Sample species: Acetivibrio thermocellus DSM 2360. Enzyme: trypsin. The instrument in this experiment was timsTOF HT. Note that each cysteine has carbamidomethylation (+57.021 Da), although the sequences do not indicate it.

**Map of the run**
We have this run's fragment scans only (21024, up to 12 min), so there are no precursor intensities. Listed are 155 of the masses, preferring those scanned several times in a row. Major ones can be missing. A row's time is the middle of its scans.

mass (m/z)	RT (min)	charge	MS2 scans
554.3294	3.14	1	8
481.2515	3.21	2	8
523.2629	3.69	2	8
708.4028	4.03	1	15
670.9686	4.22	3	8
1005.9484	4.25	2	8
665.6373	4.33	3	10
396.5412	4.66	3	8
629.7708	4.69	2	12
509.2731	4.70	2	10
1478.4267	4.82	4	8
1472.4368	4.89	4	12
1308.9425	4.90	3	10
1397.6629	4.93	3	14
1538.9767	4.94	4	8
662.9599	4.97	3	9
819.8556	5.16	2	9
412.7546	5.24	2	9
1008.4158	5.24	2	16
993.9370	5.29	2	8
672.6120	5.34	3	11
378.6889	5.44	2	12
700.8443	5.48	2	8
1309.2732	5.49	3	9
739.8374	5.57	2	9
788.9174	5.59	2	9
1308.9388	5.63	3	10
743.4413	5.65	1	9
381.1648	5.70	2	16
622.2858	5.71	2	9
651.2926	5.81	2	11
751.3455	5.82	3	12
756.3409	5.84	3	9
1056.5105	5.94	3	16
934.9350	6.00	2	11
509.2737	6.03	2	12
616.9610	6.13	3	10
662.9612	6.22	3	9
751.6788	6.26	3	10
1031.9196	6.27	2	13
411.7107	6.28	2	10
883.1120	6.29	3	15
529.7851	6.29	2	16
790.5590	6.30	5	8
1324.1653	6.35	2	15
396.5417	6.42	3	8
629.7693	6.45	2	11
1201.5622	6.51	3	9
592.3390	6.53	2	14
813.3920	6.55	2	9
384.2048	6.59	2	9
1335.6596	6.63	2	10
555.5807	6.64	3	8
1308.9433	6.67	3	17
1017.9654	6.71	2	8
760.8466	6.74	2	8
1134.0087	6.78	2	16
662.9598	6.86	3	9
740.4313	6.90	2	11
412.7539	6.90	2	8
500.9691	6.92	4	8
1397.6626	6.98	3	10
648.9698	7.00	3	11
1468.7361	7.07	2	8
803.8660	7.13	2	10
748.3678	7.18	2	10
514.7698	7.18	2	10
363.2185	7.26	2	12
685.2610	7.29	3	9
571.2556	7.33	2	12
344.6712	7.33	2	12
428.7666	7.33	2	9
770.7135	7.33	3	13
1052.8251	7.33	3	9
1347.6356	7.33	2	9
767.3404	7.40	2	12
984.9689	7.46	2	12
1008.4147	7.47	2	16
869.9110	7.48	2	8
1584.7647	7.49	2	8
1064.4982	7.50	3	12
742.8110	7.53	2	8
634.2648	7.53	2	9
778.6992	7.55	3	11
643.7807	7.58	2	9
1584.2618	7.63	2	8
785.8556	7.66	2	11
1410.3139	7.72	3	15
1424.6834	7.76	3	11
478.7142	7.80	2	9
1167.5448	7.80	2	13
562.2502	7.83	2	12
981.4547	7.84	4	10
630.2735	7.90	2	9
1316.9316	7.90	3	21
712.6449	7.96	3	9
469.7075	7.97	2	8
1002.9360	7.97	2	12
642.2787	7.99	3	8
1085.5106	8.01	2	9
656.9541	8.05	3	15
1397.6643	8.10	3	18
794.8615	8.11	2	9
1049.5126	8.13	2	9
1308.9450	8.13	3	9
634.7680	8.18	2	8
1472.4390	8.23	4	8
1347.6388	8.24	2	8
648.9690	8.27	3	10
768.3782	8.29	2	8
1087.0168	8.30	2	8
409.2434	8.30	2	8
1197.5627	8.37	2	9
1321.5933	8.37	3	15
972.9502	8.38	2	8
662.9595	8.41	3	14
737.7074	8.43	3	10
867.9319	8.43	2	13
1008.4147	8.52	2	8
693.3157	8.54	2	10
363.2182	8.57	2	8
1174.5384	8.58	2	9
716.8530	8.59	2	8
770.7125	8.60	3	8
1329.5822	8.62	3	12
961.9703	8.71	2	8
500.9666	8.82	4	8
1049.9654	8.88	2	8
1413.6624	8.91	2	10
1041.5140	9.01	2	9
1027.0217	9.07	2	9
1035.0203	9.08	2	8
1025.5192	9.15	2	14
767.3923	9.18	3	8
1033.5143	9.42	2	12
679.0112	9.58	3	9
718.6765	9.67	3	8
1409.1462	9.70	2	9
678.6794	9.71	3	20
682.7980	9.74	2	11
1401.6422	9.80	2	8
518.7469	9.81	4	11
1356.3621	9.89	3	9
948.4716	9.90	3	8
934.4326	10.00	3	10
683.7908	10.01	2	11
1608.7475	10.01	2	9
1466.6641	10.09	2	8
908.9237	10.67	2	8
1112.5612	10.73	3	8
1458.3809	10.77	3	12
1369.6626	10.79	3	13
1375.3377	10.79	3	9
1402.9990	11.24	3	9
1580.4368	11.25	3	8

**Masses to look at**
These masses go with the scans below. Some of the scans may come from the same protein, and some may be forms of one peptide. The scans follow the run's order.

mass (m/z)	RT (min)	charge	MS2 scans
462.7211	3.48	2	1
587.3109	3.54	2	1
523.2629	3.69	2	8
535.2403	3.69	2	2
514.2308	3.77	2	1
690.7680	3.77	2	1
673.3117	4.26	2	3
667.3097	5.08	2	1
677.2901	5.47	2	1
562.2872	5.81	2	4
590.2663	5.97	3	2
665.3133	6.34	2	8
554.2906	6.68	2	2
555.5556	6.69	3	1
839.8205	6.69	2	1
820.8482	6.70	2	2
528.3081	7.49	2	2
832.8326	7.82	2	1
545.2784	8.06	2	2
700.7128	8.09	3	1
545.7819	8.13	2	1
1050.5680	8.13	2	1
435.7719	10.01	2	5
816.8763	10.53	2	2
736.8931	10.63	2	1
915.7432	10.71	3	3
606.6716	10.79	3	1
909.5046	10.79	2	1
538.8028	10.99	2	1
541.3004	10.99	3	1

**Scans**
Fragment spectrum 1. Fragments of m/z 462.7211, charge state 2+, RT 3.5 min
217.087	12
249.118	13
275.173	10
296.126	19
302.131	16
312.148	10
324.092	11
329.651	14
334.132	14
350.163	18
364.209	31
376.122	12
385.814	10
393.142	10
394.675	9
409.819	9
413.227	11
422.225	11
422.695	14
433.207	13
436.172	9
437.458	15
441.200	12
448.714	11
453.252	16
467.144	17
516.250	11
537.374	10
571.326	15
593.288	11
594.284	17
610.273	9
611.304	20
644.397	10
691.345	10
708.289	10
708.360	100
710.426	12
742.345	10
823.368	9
Interpretation: TDPDTFTK (confidence 0.90)
Protein: Extracellular solute-binding protein family 3 (Cthe_1570, A3DFR7)
Peak annotations: y6 = 708.360, y5 = 611.304, b3-H2O = 296.126, y5-NH3 = 594.284, y5-H2O = 593.288, y7 = 823.368

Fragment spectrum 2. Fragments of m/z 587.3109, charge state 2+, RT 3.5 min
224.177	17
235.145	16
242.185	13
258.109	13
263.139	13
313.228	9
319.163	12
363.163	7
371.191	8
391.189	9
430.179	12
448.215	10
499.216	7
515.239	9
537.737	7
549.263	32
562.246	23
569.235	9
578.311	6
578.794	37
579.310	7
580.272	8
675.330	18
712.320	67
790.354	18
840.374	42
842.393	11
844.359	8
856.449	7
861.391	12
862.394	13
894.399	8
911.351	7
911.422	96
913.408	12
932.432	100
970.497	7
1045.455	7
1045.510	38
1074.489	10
Interpretation: KIAADLNEDGK (confidence 0.99)
Protein: Beta-xylanase (Cthe_1838, A3DGI0)
Peak annotations: y9 = 932.432, y10 = 1045.510, prec-NH3²⁺ = 578.794, y5 = 562.246, y7 = 790.354, y6 = 675.330, b2-H2O = 224.177, b2 = 242.185, int(AAD) = 258.109, y8 isotope = 862.394, y8 = 861.391, y3 = 319.163, b3 = 313.228, int(IAAD) = 371.191, y8-NH3 = 844.359, b9 = 970.497, prec-H2O²⁺ = 578.311

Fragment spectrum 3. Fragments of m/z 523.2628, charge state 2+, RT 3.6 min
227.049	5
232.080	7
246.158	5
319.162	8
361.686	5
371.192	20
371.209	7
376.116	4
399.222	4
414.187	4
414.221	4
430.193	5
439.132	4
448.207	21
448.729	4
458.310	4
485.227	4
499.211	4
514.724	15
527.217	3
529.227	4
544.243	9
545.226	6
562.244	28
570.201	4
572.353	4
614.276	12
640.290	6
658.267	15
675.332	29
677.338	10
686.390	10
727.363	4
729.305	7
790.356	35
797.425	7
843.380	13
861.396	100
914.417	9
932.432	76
Relative to scan 2, the neutral mass is about 128.10 Da lighter. Recurring here: scan 2's y3, y5, y6, y7, y8 and y9.
Interpretation: IAADLNEDGK (confidence 0.99)
Protein: Beta-xylanase (Cthe_1838, A3DGI0)
Peak annotations: y8 = 861.396, y9 = 932.432, y7 = 790.356, y6 = 675.332, y5 = 562.244, y4 = 448.207, b4 = 371.192, y8-H2O = 843.380, y9-H2O = 914.417, y3 = 319.162, y5-NH3 = 545.226, y4-H2O = 430.193, b7 = 727.363

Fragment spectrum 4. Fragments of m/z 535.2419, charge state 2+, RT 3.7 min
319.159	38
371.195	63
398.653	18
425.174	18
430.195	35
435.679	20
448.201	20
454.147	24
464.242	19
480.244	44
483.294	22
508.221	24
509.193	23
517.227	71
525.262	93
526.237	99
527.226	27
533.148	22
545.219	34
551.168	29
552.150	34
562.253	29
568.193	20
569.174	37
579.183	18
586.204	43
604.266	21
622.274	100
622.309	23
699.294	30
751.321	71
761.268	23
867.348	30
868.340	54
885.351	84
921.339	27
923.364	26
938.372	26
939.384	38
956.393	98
Interpretation: unassigned

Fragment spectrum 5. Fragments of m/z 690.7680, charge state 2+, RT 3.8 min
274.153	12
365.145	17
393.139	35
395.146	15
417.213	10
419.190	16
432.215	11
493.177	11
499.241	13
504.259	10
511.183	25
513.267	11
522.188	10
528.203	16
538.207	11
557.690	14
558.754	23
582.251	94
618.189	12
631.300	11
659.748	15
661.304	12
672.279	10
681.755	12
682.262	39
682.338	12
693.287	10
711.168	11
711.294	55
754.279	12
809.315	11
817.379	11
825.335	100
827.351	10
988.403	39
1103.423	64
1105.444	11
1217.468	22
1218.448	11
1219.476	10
Interpretation: YNDYNEYEDR (confidence 0.99)
Protein: Beta-xylanase (Cthe_1838, A3DGI0)
Peak annotations: y6 = 825.335, y4 = 582.251, y8 = 1103.423, y5 = 711.294, prec-NH3²⁺ = 682.262, y7 = 988.403, b3 = 393.139, y9 = 1217.468, a3 = 365.145, y3 = 419.190, y5-H2O = 693.287

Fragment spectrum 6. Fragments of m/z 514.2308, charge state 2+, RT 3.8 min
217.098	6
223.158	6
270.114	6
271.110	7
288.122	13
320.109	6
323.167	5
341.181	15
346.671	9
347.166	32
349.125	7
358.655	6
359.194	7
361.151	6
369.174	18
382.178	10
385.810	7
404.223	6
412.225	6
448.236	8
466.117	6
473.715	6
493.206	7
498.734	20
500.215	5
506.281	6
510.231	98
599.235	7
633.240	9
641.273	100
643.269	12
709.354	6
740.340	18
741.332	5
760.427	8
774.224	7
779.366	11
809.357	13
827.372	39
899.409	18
Interpretation: EASVMYGDR (confidence 0.99)
Protein: Hydrogenase, Fe-only (Cthe_0430, A3DCI9)
Peak annotations: y5 = 641.273, y4 = 510.231, y7 = 827.372, y3 = 347.166, b4-H2O = 369.174, y6 = 740.340, b3 = 288.122, y7-H2O = 809.357, y4-NH3 = 493.206, b5-H2O = 500.215

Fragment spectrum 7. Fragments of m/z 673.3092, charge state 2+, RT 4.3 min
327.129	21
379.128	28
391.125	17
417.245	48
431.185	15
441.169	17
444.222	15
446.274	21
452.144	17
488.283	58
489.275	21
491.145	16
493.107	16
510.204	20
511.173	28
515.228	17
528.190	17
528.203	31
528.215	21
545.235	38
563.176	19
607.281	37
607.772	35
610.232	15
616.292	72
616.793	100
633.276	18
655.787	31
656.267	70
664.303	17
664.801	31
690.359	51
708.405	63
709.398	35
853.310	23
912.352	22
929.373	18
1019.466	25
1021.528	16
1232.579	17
Interpretation: NPDNSQW(ox)ALER (confidence 0.90)
Protein: Beta-xylanase (Cthe_1838, A3DGI0)
Peak annotations: y10²⁺ isotope = 616.793, y10²⁺ = 616.292, b6 = 656.267, y4 = 488.283, y5 = 690.359, y3 = 417.245, y10-H2O²⁺ = 607.281, y10-NH3²⁺ = 607.772, b5 = 528.203, prec-NH3²⁺ = 664.801, b5-NH3 = 511.173, b8-NH3 = 912.352, b3 = 327.129, b8 = 929.373, b4 = 441.169, prec-H2O²⁺ = 664.303, y7-H2O²⁺ = 444.222

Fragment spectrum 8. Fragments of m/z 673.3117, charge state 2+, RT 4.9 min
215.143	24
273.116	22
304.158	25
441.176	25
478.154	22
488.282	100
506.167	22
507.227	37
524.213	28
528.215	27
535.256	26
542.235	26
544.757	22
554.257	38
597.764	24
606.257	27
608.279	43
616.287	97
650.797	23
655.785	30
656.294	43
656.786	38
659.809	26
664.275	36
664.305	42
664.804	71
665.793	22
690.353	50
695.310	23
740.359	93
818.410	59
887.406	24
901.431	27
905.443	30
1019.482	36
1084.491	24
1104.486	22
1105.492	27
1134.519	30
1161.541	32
The same precursor as scan 7. Recurring here: scan 7's b4, b5, y4, y5 and y10²⁺.
Interpretation: NPDNSQW(ox)ALER (confidence 0.90)
Protein: Beta-xylanase (Cthe_1838, A3DGI0)
Peak annotations: y4 = 488.282, y10²⁺ = 616.287, prec-NH3²⁺ = 664.804, y6 = 818.410, y5 = 690.353, prec-H2O²⁺ = 664.305, y8 = 1019.482, y9 = 1134.519, y7 = 905.443, b5 = 528.215, b4 = 441.176, y2 = 304.158

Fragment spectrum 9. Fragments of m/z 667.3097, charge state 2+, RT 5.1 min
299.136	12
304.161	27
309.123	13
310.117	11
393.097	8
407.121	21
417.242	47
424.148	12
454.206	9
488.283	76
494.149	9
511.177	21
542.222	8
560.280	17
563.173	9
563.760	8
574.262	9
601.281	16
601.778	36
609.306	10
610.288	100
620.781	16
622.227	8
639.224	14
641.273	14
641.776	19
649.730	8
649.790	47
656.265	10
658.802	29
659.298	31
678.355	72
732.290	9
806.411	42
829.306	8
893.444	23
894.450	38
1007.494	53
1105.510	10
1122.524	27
Compared with scan 7, the neutral mass is about 12.00 Da lighter. Recurring here: scan 7's b6, y3 and y4. Shifted by that mass, divided by the ion's charge: scan 7's y5 to 678.355, y10²⁺ to 610.288.
Interpretation: NPDNSQW(kyn)ALER (confidence 0.90)
Protein: Beta-xylanase (Cthe_1838, A3DGI0)
Peak annotations: y10²⁺ = 610.288, y4 = 488.283, y5 = 678.355, y8 = 1007.494, y3 = 417.242, y6 = 806.411, y10-NH3²⁺ = 601.778, prec-NH3²⁺ isotope = 659.298, prec-NH3²⁺ = 658.802, y2 = 304.161, y9 = 1122.524, y7 = 893.444, b5-NH3 = 511.177, y10-H2O²⁺ = 601.281, b6-NH3 = 639.224, b3-H2O = 309.123, a3 = 299.136, b4-NH3 = 424.148, y9-NH3 = 1105.510, b6 = 656.265, int(PDNSQW(kyn)) = 732.290, b7-NH3 = 829.306, int(PDNSQ) = 542.222

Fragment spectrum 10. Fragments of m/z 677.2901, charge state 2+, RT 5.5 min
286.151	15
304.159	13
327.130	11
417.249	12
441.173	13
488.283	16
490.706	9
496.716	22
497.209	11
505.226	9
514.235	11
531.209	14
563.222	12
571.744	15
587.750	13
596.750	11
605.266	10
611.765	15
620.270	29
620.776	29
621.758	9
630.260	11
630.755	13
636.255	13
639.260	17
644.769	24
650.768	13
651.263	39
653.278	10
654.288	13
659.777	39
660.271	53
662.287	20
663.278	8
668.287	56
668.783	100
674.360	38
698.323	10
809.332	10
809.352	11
Interpretation: no reliable match

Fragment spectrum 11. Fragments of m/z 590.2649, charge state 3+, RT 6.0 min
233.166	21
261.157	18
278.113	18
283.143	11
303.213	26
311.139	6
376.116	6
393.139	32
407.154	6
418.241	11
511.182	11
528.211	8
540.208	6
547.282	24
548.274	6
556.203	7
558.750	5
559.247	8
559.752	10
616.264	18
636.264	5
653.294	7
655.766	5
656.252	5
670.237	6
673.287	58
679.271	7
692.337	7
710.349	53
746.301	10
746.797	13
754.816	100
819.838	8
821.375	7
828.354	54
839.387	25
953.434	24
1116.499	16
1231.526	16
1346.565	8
Interpretation: LFYNDYNEYEDRK (confidence 0.99)
Protein: Beta-xylanase (Cthe_1838, A3DGI0)
Peak annotations: y11²⁺ = 754.816, y10²⁺ = 673.287, y12²⁺ = 828.354, y5 = 710.349, int(YND) = 393.139, y2 = 303.213, y6 = 839.387, y4 = 547.282, y7 = 953.434, a2 = 233.166, y9²⁺ = 616.264, int(YN) = 278.113, b2 = 261.157, y9 = 1231.526, y8 = 1116.499, y11-NH3²⁺ isotope = 746.797, int(FY-CO) = 283.143, y3 = 418.241, y11-NH3²⁺ = 746.301, y12-NH3²⁺ = 819.838, y5-H2O = 692.337, int(YNDY) = 556.203, y6-H2O = 821.375, b5 = 653.294, int(FY) = 311.139, int(YNE) = 407.154, int(FYND) = 540.208, b5-NH3 = 636.264, y8²⁺ = 558.750

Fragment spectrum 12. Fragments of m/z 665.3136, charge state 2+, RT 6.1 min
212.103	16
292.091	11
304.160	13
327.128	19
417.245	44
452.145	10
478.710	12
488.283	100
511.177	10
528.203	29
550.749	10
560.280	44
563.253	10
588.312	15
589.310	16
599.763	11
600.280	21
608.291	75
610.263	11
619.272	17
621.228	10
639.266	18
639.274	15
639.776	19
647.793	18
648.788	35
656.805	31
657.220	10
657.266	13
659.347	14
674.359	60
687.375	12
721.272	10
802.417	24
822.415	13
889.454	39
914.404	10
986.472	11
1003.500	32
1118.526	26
Relative to scan 9, this peptide measures about 3.99 Da lighter. Shared peaks include scan 9's y2, y3 and y4. Shifted by that mass: that scan's y5 to 674.359, y6 to 802.417, y7 to 889.454, y8 to 1003.500, y9 to 1118.526.
Interpretation: NPDNSQWALER (confidence 0.99)
Protein: Beta-xylanase (Cthe_1838, A3DGI0)
Peak annotations: y4 = 488.283, y10²⁺ = 608.291, y5 = 674.359, y3 = 417.245, y7 = 889.454, y8 = 1003.500, prec-NH3²⁺ = 656.805, b5 = 528.203, y9 = 1118.526, y6 = 802.417, b3 = 327.128, b2 = 212.103, y2 = 304.160, y8-NH3 = 986.472, y9-H2O²⁺ = 550.749, b5-NH3 = 511.177

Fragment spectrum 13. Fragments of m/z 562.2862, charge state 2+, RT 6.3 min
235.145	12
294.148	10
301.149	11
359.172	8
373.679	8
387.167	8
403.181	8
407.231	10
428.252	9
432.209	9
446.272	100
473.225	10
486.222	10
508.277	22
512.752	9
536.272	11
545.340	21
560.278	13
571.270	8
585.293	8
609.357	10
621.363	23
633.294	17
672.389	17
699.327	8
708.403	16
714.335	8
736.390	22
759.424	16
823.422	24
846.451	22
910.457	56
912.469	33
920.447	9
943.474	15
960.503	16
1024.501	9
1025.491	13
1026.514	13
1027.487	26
Interpretation: VNSSDLTLM(ox)K (confidence 0.99)
Protein: Beta-xylanase (Cthe_1838, A3DGI0)
Peak annotations: y8 = 910.457, y7 = 823.422, y5 = 621.363, y6 = 736.390, y8-CH4SO = 846.451, y4 = 508.277, y6-CH4SO = 672.389, y7-CH4SO = 759.424, y9-CH4SO = 960.503, b3 = 301.149, y3 = 407.231, y2 = 294.148, y9²⁺ = 512.752, y9 = 1024.501, int(SSDL) = 403.181, b7-H2O = 699.327

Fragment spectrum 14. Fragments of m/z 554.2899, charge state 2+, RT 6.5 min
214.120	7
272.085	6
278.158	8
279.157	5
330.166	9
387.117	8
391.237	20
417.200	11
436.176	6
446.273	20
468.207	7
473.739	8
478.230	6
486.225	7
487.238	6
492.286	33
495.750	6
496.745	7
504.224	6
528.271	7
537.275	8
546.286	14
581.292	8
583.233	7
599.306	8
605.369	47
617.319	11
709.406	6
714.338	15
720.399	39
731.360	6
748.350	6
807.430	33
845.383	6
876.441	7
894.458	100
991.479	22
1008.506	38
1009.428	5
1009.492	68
Against scan 13, this peptide measures about 15.99 Da lighter. Moved by the same mass: scan 13's y2 to 278.158, y3 to 391.237, y4 to 492.286, y5 to 605.369, y6 to 720.399.
Interpretation: VNSSDLTLMK (confidence 0.99)
Protein: Beta-xylanase (Cthe_1838, A3DGI0)
Peak annotations: y8 = 894.458, y5 = 605.369, y6 = 720.399, y9 = 1008.506, y7 = 807.430, y4 = 492.286, y9-NH3 = 991.479, y3 = 391.237, int(SDLT) = 417.200, int(DLT) = 330.166, y2 = 278.158, b2 = 214.120, y8-H2O = 876.441, y9-H2O²⁺ = 495.750

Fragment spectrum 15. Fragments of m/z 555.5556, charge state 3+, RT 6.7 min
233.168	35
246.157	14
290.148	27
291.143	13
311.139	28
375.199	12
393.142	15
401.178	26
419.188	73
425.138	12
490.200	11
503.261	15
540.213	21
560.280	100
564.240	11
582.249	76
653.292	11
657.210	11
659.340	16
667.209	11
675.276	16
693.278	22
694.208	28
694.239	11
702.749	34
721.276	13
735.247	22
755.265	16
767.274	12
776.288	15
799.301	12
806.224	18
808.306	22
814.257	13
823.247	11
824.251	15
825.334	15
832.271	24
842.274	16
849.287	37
Compared with scan 11, the neutral mass is about 104.13 Da lighter. Shared peaks include that scan's b5. Shifted by that mass, divided by the ion's charge: that scan's y6 to 735.247 (y5 here), y7 to 849.287 (y6 here), y11²⁺ to 702.749 (y10²⁺ here), y12²⁺ to 776.288 (y11²⁺ here).
Interpretation: LFYNDYNEYEDR + an aluminium ion in place of three protons (+23.958 Da) (site open) (confidence 0.90)
Protein: Beta-xylanase (Cthe_1838, A3DGI0)
Peak annotations: y4 = 582.249, y3 = 419.188, y6 = 849.287, a2 = 233.168, y10²⁺ = 702.749, int(FY) = 311.139, y2 = 290.148, y3-H2O = 401.178, y6-NH3 = 832.271, y5 = 735.247, y11²⁺ = 776.288, int(YND) = 393.142, y11-H2O²⁺ = 767.274, b5 = 653.292, y10-NH3²⁺ = 694.239, y4-H2O = 564.240

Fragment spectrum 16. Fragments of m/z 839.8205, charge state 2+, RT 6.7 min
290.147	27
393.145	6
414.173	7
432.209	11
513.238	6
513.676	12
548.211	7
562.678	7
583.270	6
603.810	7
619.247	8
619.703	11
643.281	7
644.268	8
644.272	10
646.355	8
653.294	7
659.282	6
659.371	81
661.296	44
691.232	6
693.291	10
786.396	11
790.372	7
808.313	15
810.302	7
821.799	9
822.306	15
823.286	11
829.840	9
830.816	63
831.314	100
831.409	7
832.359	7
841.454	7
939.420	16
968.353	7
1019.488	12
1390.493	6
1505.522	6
Interpretation: LFYNDYNEYEDR, carrying a calcium ion in place of two protons (+37.947 Da) at an undetermined site (confidence 0.35)
Protein: Beta-xylanase (Cthe_1838, A3DGI0), if the peptide is right
Peak annotations: prec-NH3²⁺ = 831.314, prec-H2O²⁺ = 830.816, y2 = 290.147, y6-NH3 = 808.313, y9-NH3²⁺ = 619.703, y5-H2O = 693.291, b7 = 968.353, y8-NH3²⁺ = 562.678, b5 = 691.232

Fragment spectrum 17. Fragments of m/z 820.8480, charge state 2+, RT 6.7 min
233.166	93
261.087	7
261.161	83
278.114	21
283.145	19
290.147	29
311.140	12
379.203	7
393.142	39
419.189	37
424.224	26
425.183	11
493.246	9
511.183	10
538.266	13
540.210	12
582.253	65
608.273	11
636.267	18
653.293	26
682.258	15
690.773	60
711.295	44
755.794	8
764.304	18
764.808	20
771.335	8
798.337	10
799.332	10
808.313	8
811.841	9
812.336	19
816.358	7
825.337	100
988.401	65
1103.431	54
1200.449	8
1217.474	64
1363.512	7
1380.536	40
Against scan 15, this peptide measures about 23.96 Da lighter. Shared peaks include that scan's b5, y2, y3 and y4. Moved by the same mass, divided by the ion's charge: scan 15's y5 to 711.295, y6 to 825.337, y10²⁺ to 690.773, y11²⁺ to 764.304.
Interpretation: LFYNDYNEYEDR (confidence 0.99)
Protein: Beta-xylanase (Cthe_1838, A3DGI0)
Peak annotations: y6 = 825.337, a2 = 233.166, b2 = 261.161, y4 = 582.253, y7 = 988.401, y9 = 1217.474, y10²⁺ = 690.773, y8 = 1103.431, y5 = 711.295, y10 = 1380.536, int(YND) = 393.142, y3 = 419.189, y2 = 290.147, b3 = 424.224, b5 = 653.293, int(YN) = 278.114, y11²⁺ isotope = 764.808, prec-NH3²⁺ = 812.336, int(FY-CO) = 283.145, b5-NH3 = 636.267, y11²⁺ = 764.304, y10-NH3²⁺ = 682.258, b4 = 538.266, int(FY) = 311.140, int(FYND) = 540.210, int(FYN) = 425.183, b6-NH3 = 799.332, prec-H2O²⁺ = 811.841, y9-NH3 = 1200.449, y6-NH3 = 808.313, y11-NH3²⁺ = 755.794, b6 = 816.358, y10-NH3 = 1363.512

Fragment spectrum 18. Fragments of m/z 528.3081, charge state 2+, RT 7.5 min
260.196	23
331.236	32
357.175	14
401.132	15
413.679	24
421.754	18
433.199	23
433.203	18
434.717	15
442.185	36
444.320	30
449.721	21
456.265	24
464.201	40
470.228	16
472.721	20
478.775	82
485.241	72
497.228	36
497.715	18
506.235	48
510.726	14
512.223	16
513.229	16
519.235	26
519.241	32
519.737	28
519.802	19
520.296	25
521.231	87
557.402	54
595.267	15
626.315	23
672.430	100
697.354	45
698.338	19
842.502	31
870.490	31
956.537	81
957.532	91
Interpretation: VNS(-h2o)TDLLALK (confidence 0.45); alternatively VNST(-h2o)DLLALK (confidence 0.45)
The site of the modification is ambiguous.
Protein: Beta-xylanase (Cthe_1838, A3DGI0)
Peak annotations, assuming the first: y6 = 672.430, y9 isotope = 957.532, y9²⁺ = 478.775, y9 = 956.537, y5 = 557.402, y3 = 331.236, y8 = 842.502, y4 = 444.320, y2 = 260.196, prec-NH3²⁺ = 519.802, y8²⁺ = 421.754, b6-NH3 = 595.267

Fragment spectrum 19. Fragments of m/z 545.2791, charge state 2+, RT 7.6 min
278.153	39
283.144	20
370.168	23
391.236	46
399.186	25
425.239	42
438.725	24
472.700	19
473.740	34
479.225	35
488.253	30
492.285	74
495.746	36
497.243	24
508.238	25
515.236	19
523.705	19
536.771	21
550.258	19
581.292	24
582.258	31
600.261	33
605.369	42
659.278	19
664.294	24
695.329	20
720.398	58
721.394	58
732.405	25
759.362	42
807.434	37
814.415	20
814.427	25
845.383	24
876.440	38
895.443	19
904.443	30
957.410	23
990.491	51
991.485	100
Compared with scan 14, the neutral mass is about 18.02 Da lighter. Recurring here: scan 14's y2, y3, y4, y5, y6 and y7. Moved by the same mass: that scan's y8 to 876.440, y9 to 990.491.
Interpretation: VNS(-h2o)SDLTLMK (confidence 0.85)
Protein: Beta-xylanase (Cthe_1838, A3DGI0)
Peak annotations: y4 = 492.285, y6 = 720.398, y9 = 990.491, y3 = 391.236, y5 = 605.369, y2 = 278.153, y8 = 876.440, y7 = 807.434, y9²⁺ = 495.746, y8²⁺ = 438.725, b4 = 370.168, prec-NH3²⁺ = 536.771, b3 = 283.144

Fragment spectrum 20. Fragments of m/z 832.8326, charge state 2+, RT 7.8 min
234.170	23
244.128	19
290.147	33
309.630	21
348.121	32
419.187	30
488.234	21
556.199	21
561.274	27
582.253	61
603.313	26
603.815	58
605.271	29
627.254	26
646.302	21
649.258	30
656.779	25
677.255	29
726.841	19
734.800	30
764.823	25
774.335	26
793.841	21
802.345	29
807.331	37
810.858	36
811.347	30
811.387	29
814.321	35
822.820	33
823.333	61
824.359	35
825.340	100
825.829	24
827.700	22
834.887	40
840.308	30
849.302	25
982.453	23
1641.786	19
Interpretation: LFYNDYNEYEDR with an aluminium ion in place of three protons (+23.958 Da) (unlocalised) (confidence 0.40)
Protein: Beta-xylanase (Cthe_1838, A3DGI0), if the peptide is right
Peak annotations: y6 = 825.340, y4 = 582.253, y6-H2O = 807.331, y2 = 290.147, y3 = 419.187, b6 = 840.308, a5 = 649.258, b5 = 677.255

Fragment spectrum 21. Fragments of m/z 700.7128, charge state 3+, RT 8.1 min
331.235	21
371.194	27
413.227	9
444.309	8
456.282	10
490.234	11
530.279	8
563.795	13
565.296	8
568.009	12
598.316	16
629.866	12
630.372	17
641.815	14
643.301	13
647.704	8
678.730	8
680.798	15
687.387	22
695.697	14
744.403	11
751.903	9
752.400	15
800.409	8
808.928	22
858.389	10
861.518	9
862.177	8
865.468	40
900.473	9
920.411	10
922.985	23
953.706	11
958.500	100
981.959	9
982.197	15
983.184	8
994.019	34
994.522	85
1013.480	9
Interpretation: IAADLNEDGKVNSTDLLALK (confidence 0.99)
Protein: Beta-xylanase (Cthe_1838, A3DGI0)
Peak annotations: y18²⁺ = 958.500, y16²⁺ = 865.468, y19²⁺ = 994.019, b4 = 371.194, y17²⁺ = 922.985, y15²⁺ = 808.928, y13²⁺ = 687.387, y3 = 331.235, y12²⁺ isotope = 630.372, b6 = 598.316, y14²⁺ isotope = 752.400, b11²⁺ = 563.795, y12²⁺ = 629.866, y14²⁺ = 751.903, y15-NH3²⁺ = 800.409

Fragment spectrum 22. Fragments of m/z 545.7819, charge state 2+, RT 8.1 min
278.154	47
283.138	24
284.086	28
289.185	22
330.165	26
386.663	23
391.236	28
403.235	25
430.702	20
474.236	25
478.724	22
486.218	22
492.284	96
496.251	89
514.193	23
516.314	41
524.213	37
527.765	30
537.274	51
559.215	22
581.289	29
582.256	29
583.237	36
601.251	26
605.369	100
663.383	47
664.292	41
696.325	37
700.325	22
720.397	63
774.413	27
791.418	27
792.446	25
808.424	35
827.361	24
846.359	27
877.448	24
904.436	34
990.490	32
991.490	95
Interpretation: VN(-nh3)SSDLTLMK (confidence 0.25)
Protein: Beta-xylanase (Cthe_1838, A3DGI0), if the peptide is right
Peak annotations: y5 = 605.369, y4 = 492.284, y9 = 991.490, y9²⁺ = 496.251, y6 = 720.397, y2 = 278.154, y3 = 391.236, int(DLT) = 330.165, y8-NH3 = 877.448, b7 = 700.325

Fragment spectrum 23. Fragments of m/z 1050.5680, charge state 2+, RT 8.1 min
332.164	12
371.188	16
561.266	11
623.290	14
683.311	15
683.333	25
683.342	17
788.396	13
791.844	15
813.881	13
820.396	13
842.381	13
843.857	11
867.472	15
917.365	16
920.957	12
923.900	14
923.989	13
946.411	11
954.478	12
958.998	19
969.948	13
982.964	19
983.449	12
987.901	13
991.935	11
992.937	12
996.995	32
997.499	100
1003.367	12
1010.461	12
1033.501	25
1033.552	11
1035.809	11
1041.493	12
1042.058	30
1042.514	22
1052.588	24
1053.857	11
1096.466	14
Interpretation: IAADLNEDGKVNSTDLLALK (confidence 0.60)
Protein: Beta-xylanase (Cthe_1838, A3DGI0), if the peptide is right
Peak annotations: prec-NH3²⁺ = 1042.058, b4 = 371.188, b8 = 842.381, b16-NH3²⁺ = 820.396, b18²⁺ = 920.957, b10-NH3 = 1010.461

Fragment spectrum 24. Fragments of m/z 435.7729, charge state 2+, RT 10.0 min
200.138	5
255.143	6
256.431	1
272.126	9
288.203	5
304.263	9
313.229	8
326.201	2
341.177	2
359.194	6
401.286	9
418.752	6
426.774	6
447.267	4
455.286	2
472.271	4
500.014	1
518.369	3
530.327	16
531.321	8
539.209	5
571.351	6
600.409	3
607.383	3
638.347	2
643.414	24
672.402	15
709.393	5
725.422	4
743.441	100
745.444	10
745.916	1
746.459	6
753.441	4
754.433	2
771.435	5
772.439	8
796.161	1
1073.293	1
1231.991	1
Interpretation: NLLELIR (confidence 0.95)
Protein: Hydrogenase, Fe-only (Cthe_0430, A3DCI9)
Peak annotations: y5 = 643.414, y4 = 530.327, y3 = 401.286, a3 = 313.229, prec-H2O²⁺ = 426.774, y2 = 288.203, a2 = 200.138

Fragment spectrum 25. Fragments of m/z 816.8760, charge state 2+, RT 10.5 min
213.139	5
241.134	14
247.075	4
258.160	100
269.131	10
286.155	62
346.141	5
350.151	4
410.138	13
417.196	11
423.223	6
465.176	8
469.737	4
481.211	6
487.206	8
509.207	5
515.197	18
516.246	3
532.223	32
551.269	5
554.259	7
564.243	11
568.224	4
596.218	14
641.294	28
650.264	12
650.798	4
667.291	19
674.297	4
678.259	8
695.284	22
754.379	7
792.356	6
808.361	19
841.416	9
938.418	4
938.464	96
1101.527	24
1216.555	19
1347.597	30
Interpretation: WVMDYPSISMFEK (confidence 0.99)
Protein: Beta-xylanase (Cthe_1838, A3DGI0)
Peak annotations: a2 = 258.160, y8 = 938.464, b2 = 286.155, b4 = 532.223, y11 = 1347.597, y5 = 641.294, y9 = 1101.527, b5 = 695.284, a5 = 667.291, prec-NH3²⁺ = 808.361, y10 = 1216.555, int(MDY) = 410.138, b3 = 417.196, y7 = 841.416, y6 = 754.379, y4 = 554.259, y3 = 423.223, int(VMDY) = 509.207, y9²⁺ = 551.269, int(VMD) = 346.141, int(MD) = 247.075, y11²⁺ = 674.297, y8²⁺ = 469.737, int(PSISM) = 516.246

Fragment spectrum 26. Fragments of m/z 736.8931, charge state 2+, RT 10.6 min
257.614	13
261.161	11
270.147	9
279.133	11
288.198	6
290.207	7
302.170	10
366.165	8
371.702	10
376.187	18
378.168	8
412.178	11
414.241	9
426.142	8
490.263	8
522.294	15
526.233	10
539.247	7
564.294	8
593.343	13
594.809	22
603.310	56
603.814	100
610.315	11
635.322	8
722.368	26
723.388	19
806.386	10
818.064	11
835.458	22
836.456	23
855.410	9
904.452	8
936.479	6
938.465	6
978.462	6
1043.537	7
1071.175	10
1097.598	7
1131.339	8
Interpretation: FLDYVIEAAYLR (confidence 0.99)
Protein: Lipoprotein (Cthe_1828, A3DGH0)
Peak annotations: y7 isotope = 836.456, y7 = 835.458, b3 = 376.187, y4 = 522.294, y5 = 593.343, b2 = 261.161, b4 = 539.247, y9 = 1097.598, y2 = 288.198

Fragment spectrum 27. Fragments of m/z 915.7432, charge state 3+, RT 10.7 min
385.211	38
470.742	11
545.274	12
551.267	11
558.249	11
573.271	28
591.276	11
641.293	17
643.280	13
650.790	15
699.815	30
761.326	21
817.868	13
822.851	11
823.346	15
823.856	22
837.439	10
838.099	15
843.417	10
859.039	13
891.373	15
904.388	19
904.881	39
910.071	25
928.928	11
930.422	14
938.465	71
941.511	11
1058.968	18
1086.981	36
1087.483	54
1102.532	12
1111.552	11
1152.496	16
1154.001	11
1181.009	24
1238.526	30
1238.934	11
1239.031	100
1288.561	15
Relative to scan 25, the neutral mass is about 1112.47 Da heavier. Recurring here: that scan's y5, y8 and y9²⁺.
Interpretation: GLVDGMGMQSHWVMDYPSISMFEK (confidence 0.90)
Protein: Beta-xylanase (Cthe_1838, A3DGI0)
Peak annotations: y8 = 938.465, b20-H2O²⁺ = 1087.483, b4 = 385.211, y18²⁺ = 1086.981, y21²⁺ = 1238.526, b13²⁺ = 699.815, b6 = 573.271, prec-NH3³⁺ = 910.071, y20²⁺ = 1181.009, b8 = 761.326, b16²⁺ = 904.388, y5 = 641.293, y19²⁺ = 1152.496, b15²⁺ isotope = 823.346, y22³⁺ = 859.039, a6 = 545.274, b15²⁺ = 822.851, y9²⁺ = 551.267, y15²⁺ = 928.928

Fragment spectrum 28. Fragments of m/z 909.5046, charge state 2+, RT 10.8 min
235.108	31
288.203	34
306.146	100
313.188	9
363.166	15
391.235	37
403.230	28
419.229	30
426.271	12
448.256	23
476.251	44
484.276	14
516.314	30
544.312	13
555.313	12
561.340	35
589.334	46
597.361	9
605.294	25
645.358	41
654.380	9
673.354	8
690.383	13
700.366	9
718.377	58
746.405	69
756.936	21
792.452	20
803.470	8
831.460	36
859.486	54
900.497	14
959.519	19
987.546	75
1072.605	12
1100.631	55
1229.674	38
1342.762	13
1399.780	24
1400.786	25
Interpretation: YAALGLEIQLTELDIR (confidence 0.99)
Protein: Beta-xylanase (Cthe_1838, A3DGI0)
Peak annotations: b3 = 306.146, y8 = 987.546, y6 = 746.405, b7 = 718.377, y9 = 1100.631, y7 = 859.486, b6 = 589.334, b5 = 476.251, y5 = 645.358, y10 = 1229.674, a4 = 391.235, b8 = 831.460, a6 = 561.340, y2 = 288.203, b2 = 235.108, y4 = 516.314, b4 = 419.229, y3 = 403.230, y12 isotope = 1400.786, y12 = 1399.780, a5 = 448.256, y13²⁺ = 756.936, y14²⁺ = 792.452, b9 = 959.519, prec-H2O²⁺ = 900.497, int(LEIQ) = 484.276, a7 = 690.383, y11 = 1342.762, b10 = 1072.605, int(AALG) = 313.188, b7-H2O = 700.366, a8 = 803.470

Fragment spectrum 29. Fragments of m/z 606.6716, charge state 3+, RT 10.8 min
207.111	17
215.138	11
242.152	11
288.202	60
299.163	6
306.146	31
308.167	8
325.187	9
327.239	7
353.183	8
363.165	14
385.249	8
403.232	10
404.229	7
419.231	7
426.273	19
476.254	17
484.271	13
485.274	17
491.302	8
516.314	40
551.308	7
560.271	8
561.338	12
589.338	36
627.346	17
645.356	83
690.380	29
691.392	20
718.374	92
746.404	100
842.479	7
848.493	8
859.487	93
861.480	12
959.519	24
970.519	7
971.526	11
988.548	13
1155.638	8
The same neutral mass as scan 28, in a different charge state and at about the same time. Shared peaks include that scan's b7, b9, y2, y3, y4, y5, y6 and y7.
Interpretation: YAALGLEIQLTELDIR (confidence 0.99)
Protein: Beta-xylanase (Cthe_1838, A3DGI0)
Peak annotations: y6 = 746.404, y7 = 859.487, b7 = 718.374, y5 = 645.356, y2 = 288.202, y4 = 516.314, b6 = 589.338, b3 = 306.146, a7 = 690.380, b9 = 959.519, y12-H2O²⁺ = 691.392, b5 = 476.254, y5-H2O = 627.346, a2 = 207.111, y8-H2O²⁺ = 485.274, a6 = 561.338, int(LT) = 215.138, int(IQ) = 242.152, y3 = 403.232, b11-H2O = 1155.638, b4 = 419.231, y8-NH3 = 970.519

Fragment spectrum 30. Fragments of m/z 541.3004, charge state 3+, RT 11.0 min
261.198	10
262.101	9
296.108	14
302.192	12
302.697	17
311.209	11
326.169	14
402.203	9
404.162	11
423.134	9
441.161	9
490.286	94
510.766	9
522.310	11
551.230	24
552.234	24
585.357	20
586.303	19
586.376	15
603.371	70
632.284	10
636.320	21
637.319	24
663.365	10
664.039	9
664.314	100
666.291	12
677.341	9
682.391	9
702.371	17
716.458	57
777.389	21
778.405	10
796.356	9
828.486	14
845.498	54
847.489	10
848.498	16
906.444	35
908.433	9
Interpretation: KCDFIIEILTELK (confidence 0.99)
Protein: Beta-xylanase (Cthe_1838, A3DGI0)
Peak annotations: b5 = 664.314, y4 = 490.286, y5 = 603.371, y6 = 716.458, y7 = 845.498, b7 = 906.444, b4 = 551.230, b6 = 777.389, a5 = 636.320, y5-H2O = 585.357, y7-NH3 = 828.486, y5²⁺ = 302.192, b3 = 404.162, int(CDF) = 423.134

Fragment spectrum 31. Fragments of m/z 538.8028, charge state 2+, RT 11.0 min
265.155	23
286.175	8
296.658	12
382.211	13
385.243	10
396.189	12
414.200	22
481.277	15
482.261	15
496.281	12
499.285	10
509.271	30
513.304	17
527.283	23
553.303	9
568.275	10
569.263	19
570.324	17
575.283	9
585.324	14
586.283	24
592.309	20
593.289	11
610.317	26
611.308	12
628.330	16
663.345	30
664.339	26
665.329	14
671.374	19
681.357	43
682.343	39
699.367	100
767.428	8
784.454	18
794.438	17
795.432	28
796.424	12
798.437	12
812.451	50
Interpretation: EGINITALVF (confidence 0.99)
Protein: Beta-xylanase (Cthe_1838, A3DGI0)
Peak annotations: b7 = 699.367, b8 = 812.451, b7-H2O = 681.357, b7-NH3 = 682.343, b5-H2O = 509.271, b8-NH3 = 795.432, b6-H2O = 610.317, b5 = 527.283, y2 = 265.155, b4 = 414.200, a7 = 671.374, a8 = 784.454, b8-H2O = 794.438, b6 = 628.330, b4-H2O = 396.189, b6-NH3 = 611.308, a5 = 499.285, int(TALV) = 385.243, int(ITA) = 286.175

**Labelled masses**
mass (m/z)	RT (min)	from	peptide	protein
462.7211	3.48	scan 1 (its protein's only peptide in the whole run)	TDPDTFTK	Extracellular solute-binding protein family 3 (A3DFR7) (rests on one peptide)
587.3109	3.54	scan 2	KIAADLNEDGK	Beta-xylanase (A3DGI0)
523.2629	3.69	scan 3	IAADLNEDGK	Beta-xylanase (A3DGI0)
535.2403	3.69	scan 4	unassigned	-
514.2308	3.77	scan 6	EASVMYGDR	Hydrogenase, Fe-only (A3DCI9)
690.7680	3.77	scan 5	YNDYNEYEDR	Beta-xylanase (A3DGI0)
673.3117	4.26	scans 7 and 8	NPDNSQW(ox)ALER	Beta-xylanase (A3DGI0)
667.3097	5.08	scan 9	NPDNSQW(kyn)ALER	Beta-xylanase (A3DGI0)
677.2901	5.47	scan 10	unassigned	-
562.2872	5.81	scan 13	VNSSDLTLM(ox)K	Beta-xylanase (A3DGI0)
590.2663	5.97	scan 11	LFYNDYNEYEDRK	Beta-xylanase (A3DGI0)
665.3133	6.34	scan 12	NPDNSQWALER	Beta-xylanase (A3DGI0)
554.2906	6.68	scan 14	VNSSDLTLMK	Beta-xylanase (A3DGI0)
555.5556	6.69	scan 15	LFYNDYNEYEDR with an aluminium ion in place of three protons (+23.958 Da) (unlocalised)	Beta-xylanase (A3DGI0)
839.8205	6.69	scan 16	LFYNDYNEYEDR with a calcium ion in place of two protons (+37.947 Da); the site is not settled (only a guess)	Beta-xylanase (A3DGI0), if the peptide is right
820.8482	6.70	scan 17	LFYNDYNEYEDR	Beta-xylanase (A3DGI0)
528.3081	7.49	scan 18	VNS(-h2o)TDLLALK (site uncertain)	Beta-xylanase (A3DGI0)
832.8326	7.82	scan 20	LFYNDYNEYEDR plus an aluminium ion in place of three protons (+23.958 Da), site not determined (only a guess)	Beta-xylanase (A3DGI0), if the peptide is right
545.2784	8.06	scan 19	VNS(-h2o)SDLTLMK	Beta-xylanase (A3DGI0)
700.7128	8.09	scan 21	IAADLNEDGKVNSTDLLALK	Beta-xylanase (A3DGI0)
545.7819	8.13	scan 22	VN(-nh3)SSDLTLMK (only a guess)	Beta-xylanase (A3DGI0), if the peptide is right
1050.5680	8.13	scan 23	IAADLNEDGKVNSTDLLALK (uncertain)	Beta-xylanase (A3DGI0), if the peptide is right
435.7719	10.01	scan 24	NLLELIR	Hydrogenase, Fe-only (A3DCI9)
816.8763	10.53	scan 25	WVMDYPSISMFEK	Beta-xylanase (A3DGI0)
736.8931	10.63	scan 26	FLDYVIEAAYLR	Lipoprotein (A3DGH0)
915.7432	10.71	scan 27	GLVDGMGMQSHWVMDYPSISMFEK	Beta-xylanase (A3DGI0)
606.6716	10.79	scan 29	YAALGLEIQLTELDIR	Beta-xylanase (A3DGI0)
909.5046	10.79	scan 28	YAALGLEIQLTELDIR	Beta-xylanase (A3DGI0)
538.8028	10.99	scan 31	EGINITALVF	Beta-xylanase (A3DGI0)
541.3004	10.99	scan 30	KCDFIIEILTELK	Beta-xylanase (A3DGI0)

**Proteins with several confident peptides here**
- Scans 2, 3, 5, 7, 8, 9, 11, 12, 13, 14, 15, 17, 18, 19, 21, 25, 27, 28, 29, 30 and 31: 14 peptides of Beta-xylanase (Cthe_1838, A3DGI0). These scans cover residues 403-427, 430-453, 458-484, 502-511, 567-576 and 592-612 of its 619 residues. Scans 16, 20, 22 and 23 may belong here too.
- Scans 6 and 24: 2 peptides of Hydrogenase, Fe-only (Cthe_0430, A3DCI9). These scans cover residues 21-27 and 454-462 of its 566 residues.